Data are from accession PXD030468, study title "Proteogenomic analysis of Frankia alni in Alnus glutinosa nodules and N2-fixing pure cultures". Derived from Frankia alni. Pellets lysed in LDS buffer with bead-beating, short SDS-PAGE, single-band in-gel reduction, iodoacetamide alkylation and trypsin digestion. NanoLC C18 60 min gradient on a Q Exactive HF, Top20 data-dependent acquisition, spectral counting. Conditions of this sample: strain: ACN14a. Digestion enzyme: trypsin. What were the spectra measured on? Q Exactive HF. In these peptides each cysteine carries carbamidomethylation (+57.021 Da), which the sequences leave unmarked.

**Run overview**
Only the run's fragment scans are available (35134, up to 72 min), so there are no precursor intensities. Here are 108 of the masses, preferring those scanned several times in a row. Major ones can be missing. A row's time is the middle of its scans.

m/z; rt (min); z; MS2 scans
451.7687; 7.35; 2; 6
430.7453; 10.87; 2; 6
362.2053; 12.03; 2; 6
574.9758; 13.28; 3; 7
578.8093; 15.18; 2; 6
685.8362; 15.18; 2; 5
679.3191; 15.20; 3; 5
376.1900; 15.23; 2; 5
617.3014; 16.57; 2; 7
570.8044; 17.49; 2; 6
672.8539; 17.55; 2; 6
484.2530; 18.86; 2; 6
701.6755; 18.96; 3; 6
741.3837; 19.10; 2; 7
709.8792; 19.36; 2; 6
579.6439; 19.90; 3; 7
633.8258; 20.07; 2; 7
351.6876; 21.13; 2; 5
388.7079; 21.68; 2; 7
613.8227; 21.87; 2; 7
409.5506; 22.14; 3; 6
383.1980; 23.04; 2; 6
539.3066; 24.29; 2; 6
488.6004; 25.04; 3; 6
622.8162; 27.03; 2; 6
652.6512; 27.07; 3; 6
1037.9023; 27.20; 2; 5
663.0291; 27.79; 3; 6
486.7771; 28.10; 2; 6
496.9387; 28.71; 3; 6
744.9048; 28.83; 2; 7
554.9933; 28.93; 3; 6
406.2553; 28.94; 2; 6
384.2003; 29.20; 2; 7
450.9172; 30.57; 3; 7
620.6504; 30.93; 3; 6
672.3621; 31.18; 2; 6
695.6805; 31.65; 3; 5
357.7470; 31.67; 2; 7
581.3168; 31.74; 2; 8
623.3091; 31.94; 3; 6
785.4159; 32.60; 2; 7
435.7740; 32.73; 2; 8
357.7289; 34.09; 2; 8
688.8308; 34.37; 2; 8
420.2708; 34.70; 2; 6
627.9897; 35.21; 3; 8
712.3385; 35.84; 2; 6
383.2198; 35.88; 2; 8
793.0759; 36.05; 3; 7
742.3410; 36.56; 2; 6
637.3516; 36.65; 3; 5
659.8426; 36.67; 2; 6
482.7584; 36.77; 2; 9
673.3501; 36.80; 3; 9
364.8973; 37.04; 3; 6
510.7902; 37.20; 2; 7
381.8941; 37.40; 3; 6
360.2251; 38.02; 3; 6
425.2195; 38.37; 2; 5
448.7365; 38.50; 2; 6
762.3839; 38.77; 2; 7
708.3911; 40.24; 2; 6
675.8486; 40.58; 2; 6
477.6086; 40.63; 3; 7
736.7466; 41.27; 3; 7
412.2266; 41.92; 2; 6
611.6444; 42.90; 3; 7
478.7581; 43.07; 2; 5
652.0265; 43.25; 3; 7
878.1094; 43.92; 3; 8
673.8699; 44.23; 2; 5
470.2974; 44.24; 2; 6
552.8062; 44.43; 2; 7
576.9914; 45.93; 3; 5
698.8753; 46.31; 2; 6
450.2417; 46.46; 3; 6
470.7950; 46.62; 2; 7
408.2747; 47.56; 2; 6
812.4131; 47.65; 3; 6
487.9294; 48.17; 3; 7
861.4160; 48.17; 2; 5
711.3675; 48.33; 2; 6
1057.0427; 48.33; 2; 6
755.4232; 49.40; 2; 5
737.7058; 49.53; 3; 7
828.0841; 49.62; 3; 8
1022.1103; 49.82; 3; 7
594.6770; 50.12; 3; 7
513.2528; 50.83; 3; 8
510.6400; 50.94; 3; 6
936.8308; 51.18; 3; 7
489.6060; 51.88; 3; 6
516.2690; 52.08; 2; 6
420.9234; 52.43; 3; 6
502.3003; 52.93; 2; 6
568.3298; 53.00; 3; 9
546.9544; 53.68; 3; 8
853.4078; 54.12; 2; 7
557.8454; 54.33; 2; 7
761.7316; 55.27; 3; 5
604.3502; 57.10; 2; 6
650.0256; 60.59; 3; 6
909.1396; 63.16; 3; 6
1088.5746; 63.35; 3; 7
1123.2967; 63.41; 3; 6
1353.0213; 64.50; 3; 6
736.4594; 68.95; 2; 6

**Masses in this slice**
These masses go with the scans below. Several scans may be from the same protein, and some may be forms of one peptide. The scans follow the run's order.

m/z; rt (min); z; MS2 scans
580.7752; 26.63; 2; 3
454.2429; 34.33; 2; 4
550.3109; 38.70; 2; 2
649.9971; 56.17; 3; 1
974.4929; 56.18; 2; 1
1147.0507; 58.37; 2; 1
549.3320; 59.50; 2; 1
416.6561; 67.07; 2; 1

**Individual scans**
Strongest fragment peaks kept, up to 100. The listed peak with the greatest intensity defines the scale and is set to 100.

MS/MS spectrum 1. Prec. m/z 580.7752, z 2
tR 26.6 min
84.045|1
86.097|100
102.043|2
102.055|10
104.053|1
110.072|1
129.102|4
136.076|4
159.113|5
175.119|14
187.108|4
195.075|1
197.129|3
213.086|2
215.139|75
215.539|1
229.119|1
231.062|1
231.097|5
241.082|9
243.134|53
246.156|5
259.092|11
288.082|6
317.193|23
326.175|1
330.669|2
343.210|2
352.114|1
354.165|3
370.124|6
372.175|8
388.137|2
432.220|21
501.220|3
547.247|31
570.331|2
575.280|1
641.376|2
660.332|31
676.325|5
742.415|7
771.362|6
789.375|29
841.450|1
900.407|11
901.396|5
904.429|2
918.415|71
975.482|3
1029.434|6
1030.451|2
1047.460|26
Ion assignments: y1 +R (175.119); y2 +A (246.156); y3 +A (317.193); y4 +D (432.220); y5 +D (547.247); y6 +L (660.332); y6^2 (330.669); y7 +E (789.375); y8 +E (918.415); y9 +E (1047.460); b2 +IE (243.134); b3 +E (372.175); b4 +E (501.220); y7-H2O (771.362); y8-H2O (900.407); y8-NH3 (901.396); b3-H2O (354.165); a2 (215.139); internal-LD (229.119); internal-DD (231.062); internal-EE-CO (231.097); internal-EE-H2O (241.082); internal-EE (259.092); internal-EEE-H2O (370.124); internal-EEE (388.137); immonium E-H2O (84.045); immonium L/I (86.097); immonium E (102.055)
Plausible peptides:
1. IEEELDDAAR 0.99

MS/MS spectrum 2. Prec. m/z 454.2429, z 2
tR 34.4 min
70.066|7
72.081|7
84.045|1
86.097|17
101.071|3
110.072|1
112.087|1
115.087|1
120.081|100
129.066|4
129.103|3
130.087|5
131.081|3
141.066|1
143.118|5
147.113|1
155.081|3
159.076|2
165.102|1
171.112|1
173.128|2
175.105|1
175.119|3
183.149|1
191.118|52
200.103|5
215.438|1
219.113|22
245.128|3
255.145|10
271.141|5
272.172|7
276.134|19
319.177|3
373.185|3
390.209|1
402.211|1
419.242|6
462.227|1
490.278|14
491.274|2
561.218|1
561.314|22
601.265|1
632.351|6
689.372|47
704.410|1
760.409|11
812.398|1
Ion assignments: y1 +R (175.119); y2 +P (272.172); y3 +F (419.242); y4 +A (490.278); y5 +A (561.314); y6 +A (632.351); y7 +G (689.372); y8 +A (760.409); b2 +FA (219.113); b3 +G (276.134); y2-NH3 (255.145); y3-NH3 (402.211); a2 (191.118); internal-AG-CO (101.071); internal-AG (129.066); internal-AGA (200.103); internal-FP (245.128); internal-AGAA (271.141); immonium P (70.066); immonium R-NH3 (112.087); immonium F (120.081)
Plausible peptides:
1. FAGAAAFPR 0.99

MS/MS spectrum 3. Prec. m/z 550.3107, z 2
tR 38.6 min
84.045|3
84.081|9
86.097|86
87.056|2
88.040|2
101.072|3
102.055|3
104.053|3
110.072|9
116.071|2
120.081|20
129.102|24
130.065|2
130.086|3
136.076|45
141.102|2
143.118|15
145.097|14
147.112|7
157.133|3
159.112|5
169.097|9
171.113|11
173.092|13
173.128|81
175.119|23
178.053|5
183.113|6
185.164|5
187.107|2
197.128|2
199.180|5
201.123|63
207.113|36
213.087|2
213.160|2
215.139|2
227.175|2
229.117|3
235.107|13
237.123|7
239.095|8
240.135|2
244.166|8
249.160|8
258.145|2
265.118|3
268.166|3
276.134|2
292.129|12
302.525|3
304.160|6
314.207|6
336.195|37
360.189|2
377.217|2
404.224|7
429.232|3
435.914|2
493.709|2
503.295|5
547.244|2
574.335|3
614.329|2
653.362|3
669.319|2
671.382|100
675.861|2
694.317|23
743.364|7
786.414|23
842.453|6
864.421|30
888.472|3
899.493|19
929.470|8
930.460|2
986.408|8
Ion assignments: y1 +R (175.119); y3 +TQ (404.224); y4 +V (503.295); y5 +A (574.335); y6 +P (671.382); y6^2 (336.195); y7 +D (786.414); y8 +L (899.493); b2 +SL (201.123); b3 +L (314.207); b4 +D (429.232); b2-H2O (183.113); a2 (173.128); internal-PA-CO (141.102); internal-AV-CO (143.118); internal-PA (169.097); internal-AV (171.113); internal-LL-CO (199.180); internal-DP (213.087); internal-LL (227.175); internal-LD (229.117); internal-PAV (268.166); immonium Q-NH3 (84.045); immonium L/I (86.097); immonium D (88.040); immonium Q (101.072)
Plausible peptides:
1. SLLDPAVTQR 0.99
Further peaks fit a co-eluting peptide: AYGIFNEER [z=2] - b2 (235.107); b3 (292.129); y2 (304.160); y4 (547.244); y5 (694.317); y7 (864.421)

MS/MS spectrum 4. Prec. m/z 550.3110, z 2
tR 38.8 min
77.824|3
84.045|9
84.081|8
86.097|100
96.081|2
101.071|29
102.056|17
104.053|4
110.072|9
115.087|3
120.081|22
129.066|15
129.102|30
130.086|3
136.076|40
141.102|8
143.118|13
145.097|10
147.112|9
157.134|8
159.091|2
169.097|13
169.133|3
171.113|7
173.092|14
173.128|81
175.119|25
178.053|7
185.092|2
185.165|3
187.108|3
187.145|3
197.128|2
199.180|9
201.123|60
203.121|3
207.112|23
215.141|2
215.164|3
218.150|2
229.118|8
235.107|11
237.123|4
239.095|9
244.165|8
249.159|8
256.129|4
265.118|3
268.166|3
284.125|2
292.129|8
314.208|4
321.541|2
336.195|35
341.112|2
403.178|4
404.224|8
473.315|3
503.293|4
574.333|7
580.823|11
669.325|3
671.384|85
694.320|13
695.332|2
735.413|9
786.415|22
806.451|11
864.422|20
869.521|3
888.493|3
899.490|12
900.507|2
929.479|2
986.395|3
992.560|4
The same precursor as scan 3 and at about the same time. Recurring here: that scan's y1, y3, y4, y5, y6, y6^2, y7 and y8.
Ion assignments: y1 +R (175.119); y3 +TQ (404.224); y4 +V (503.293); y5 +A (574.333); y6 +P (671.384); y6^2 (336.195); y7 +D (786.415); y8 +L (899.490); b2 +SL (201.123); b3 +L (314.208); a2 (173.128); internal-PA-CO (141.102); internal-AV-CO (143.118); internal-PA (169.097); internal-AV (171.113); internal-LD (229.118); internal-PAV (268.166); internal-DPA (284.125); immonium Q-NH3 (84.045); immonium L/I (86.097); immonium Q (101.071)
Plausible peptides:
1. SLLDPAVTQR 0.99

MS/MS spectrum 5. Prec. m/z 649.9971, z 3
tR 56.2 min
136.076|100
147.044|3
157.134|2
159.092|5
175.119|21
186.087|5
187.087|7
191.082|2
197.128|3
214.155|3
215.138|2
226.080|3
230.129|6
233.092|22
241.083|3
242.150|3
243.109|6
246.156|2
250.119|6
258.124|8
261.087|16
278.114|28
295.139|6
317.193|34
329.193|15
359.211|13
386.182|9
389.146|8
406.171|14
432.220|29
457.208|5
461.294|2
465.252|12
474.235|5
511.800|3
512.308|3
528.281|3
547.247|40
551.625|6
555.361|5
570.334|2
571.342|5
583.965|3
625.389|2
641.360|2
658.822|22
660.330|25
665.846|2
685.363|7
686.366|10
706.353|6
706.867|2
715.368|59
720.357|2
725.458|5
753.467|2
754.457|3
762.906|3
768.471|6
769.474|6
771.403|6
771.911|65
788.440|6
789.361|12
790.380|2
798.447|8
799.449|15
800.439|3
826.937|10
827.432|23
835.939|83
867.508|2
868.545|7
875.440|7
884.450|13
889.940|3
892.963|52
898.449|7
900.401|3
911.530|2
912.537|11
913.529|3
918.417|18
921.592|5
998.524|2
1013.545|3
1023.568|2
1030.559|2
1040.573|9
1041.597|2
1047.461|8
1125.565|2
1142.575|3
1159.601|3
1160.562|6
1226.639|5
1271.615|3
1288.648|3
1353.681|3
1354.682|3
Against scan 1, the neutral mass is about 787.43 Da heavier. Recurring here: scan 1's y2, y3, y4, y5, y6, y7, y8 and y9. Moved by the same mass: that scan's b2 to 1030.559 (b8 here), b3 to 1159.601 (b9 here), b4 to 1288.648 (b10 here).
Ion assignments: y1 +R (175.119); y2 +A (246.156); y3 +A (317.193); y4 +D (432.220); y5 +D (547.247); y6 +L (660.330); y7 +E (789.361); y8 +E (918.417); y9 +E (1047.461); y11^2 +RI (658.822); y12^2 +L (715.368); y13^2 +L (771.911); y14^2 +Q (835.939); y15^2 +N (892.963); b2 +YN (278.114); b3 +Q (406.171); b6 +LLR (788.440); b8 +IE (1030.559); b9 +E (1159.601); b10 +E (1288.648); y7-H2O^2 (386.182); y8-H2O (900.401); y12-H2O^2 (706.353); y13-H2O^2 (762.906); y14-H2O^2 (826.937); y14-NH3^2 (827.432); y15-NH3^2 (884.450); b2-NH3 (261.087); b3-NH3 (389.146); b6-NH3 (771.403); b8-NH3 (1013.545); b9-NH3 (1142.575); b10-NH3 (1271.615); a2 (250.119); internal-QL-CO (214.155); internal-QL (242.150); internal-NQ (243.109); internal-RIEE (528.281); immonium Y (136.076)
Plausible peptides:
1. YNQLLRIEEELDDAAR 0.99

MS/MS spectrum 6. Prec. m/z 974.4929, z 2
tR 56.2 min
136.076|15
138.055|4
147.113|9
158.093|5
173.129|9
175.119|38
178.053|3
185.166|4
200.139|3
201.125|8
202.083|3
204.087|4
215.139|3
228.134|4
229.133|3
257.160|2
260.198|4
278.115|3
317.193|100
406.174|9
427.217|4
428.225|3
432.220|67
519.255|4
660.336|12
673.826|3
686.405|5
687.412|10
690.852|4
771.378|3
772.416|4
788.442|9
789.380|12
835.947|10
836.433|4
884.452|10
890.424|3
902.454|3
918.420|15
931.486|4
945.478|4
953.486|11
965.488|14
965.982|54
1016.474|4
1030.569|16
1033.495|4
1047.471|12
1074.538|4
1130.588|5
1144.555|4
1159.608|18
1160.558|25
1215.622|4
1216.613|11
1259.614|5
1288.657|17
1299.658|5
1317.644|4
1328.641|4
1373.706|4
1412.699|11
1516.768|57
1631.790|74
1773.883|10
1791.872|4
Same neutral mass as scan 5, in a different charge state and at about the same time. Recurring here: scan 5's b10, y1, y3, y4, y6, y8, y9 and y14^2.
Ion assignments: y1 +R (175.119); y3 +AA (317.193); y4 +D (432.220); y6 +LD (660.336); y7 +E (789.380); y8 +E (918.420); y9 +E (1047.471); y10 +I (1160.558); y14^2 (835.947); b2 +YN (278.115); b3 +Q (406.174); b4 +L (519.255); b6 +LR (788.442); b8 +IE (1030.569); b9 +E (1159.608); b10 +E (1288.657); b12 +LD (1516.768); b13 +D (1631.790); b15 +AA (1773.883); y1-NH3 (158.093); y2-NH3 (229.133); y7-H2O (771.378); y12-NH3 (1412.699); y15-NH3^2 (884.452); parent-H2O^2 (965.488); parent-NH3^2 (965.982); immonium Y (136.076)
Plausible peptides:
1. YNQLLRIEEELDDAAR 0.99

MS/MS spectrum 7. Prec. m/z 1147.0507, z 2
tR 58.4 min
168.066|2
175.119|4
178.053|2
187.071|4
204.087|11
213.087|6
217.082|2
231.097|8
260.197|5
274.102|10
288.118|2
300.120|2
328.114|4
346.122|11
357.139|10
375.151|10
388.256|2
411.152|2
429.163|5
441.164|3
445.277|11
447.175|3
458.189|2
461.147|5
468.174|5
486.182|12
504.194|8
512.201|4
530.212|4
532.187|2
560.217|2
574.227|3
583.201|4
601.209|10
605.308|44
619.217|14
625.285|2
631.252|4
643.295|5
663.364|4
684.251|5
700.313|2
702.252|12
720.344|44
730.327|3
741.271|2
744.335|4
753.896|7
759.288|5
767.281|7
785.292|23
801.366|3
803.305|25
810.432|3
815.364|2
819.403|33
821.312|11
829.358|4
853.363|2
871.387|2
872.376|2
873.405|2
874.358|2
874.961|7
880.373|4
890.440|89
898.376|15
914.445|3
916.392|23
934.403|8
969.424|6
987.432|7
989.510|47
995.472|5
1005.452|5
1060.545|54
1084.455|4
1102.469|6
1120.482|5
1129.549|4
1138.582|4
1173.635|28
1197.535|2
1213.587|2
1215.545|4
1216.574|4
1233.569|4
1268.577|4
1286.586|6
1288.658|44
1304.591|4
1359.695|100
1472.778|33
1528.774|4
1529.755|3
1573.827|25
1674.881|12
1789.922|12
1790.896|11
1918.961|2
Ion assignments: y2 +IK (260.197); y3 +Q (388.256); y4 +G (445.277); y5 +C (605.308); y7 +VD (819.403); y8 +A (890.440); y9 +V (989.510); y10 +A (1060.545); y11 +L (1173.635); y12 +D (1288.658); y13 +A (1359.695); y14 +I (1472.778); y15 +T (1573.827); y16 +T (1674.881); y18 +ED (1918.961); b3 +SGE (274.102); b4 +T (375.151); b5 +E (504.194); b6 +D (619.217); b8 +TT (821.312); b9 +I (934.403); b13 (1304.591); y8-NH3 (873.405); b4-H2O (357.139); b5-H2O (486.182); b6-H2O (601.209); b7-H2O (702.252); b8-H2O (803.305); b9-H2O (916.392); b10-H2O (987.432); b12-H2O (1215.545); b13-H2O (1286.586); internal-GE (187.071); internal-ET-H2O (213.087); internal-DT (217.082); internal-ET (231.097); internal-GET (288.118); internal-TED-H2O (328.114); internal-TED (346.122); internal-TEDT (447.175); internal-DCGQ (461.147)
Plausible peptides:
1. SGETEDTTIADLAVAVDCGQIK 0.99

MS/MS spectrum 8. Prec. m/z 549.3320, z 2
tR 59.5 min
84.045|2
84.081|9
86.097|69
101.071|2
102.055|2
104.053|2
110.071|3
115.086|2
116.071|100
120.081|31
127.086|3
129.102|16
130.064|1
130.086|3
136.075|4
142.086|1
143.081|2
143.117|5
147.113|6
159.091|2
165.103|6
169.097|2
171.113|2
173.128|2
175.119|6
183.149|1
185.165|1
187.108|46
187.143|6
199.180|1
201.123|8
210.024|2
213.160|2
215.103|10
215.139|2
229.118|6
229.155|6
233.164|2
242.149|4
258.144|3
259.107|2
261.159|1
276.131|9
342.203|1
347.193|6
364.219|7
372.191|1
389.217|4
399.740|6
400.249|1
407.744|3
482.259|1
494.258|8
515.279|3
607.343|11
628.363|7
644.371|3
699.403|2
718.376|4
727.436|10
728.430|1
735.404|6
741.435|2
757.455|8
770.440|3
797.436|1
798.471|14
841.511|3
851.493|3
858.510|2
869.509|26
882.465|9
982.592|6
Ion assignments: y1 +P (116.071); y2 +L (229.155); b4 (400.249); b5 +D (515.279); b5^2 (258.144); b6 +I (628.363); b7 +V (727.436); b7^2 (364.219); b8 +A (798.471); b8^2 (399.740); b9 +A (869.509); b10 +L (982.592); b9-H2O (851.493); a9 (841.511); internal-AA-CO (115.086); internal-AA (143.081); internal-VA-CO (143.117); internal-VA (171.113); internal-SL-CO (173.128); internal-IV-CO (185.165); internal-SL (201.123); internal-IV (213.160); internal-DI (229.118); internal-VAA (242.149); immonium K-NH3 (84.081); immonium L/I (86.097)
Plausible peptides:
1. KSLADIVAALP 0.99

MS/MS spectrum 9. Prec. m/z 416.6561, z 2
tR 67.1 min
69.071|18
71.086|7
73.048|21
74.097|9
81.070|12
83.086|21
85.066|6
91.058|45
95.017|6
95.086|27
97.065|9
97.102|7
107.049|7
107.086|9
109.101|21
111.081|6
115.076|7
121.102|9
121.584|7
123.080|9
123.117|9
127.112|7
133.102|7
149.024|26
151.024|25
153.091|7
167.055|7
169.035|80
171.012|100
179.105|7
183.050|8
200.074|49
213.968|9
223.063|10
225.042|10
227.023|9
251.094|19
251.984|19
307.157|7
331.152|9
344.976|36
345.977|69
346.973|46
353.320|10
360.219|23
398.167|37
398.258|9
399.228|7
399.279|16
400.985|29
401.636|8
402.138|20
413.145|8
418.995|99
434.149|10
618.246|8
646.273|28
Ion assignments: nothing assigned
Plausible peptides: no peptide assigned

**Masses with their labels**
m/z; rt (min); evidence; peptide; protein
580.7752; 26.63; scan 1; IEEELDDAAR; eno
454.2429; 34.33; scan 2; FAGAAAFPR; eno
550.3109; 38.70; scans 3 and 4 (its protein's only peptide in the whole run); SLLDPAVTQR; Two-component system response regulator (Q0RJ86) (rests on one peptide)
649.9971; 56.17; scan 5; YNQLLRIEEELDDAAR; eno
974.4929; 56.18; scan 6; YNQLLRIEEELDDAAR; eno
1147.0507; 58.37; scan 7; SGETEDTTIADLAVAVDCGQIK; eno
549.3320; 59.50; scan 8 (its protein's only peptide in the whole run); KSLADIVAALP; chdC (rests on one peptide)
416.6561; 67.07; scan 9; unassigned; -

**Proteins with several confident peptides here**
- Scans 1, 2, 5, 6 and 7: 4 peptides of Enolase (eno, Q0RCG8). These scans cover residues 364-385 and 398-422 of its 427 residues.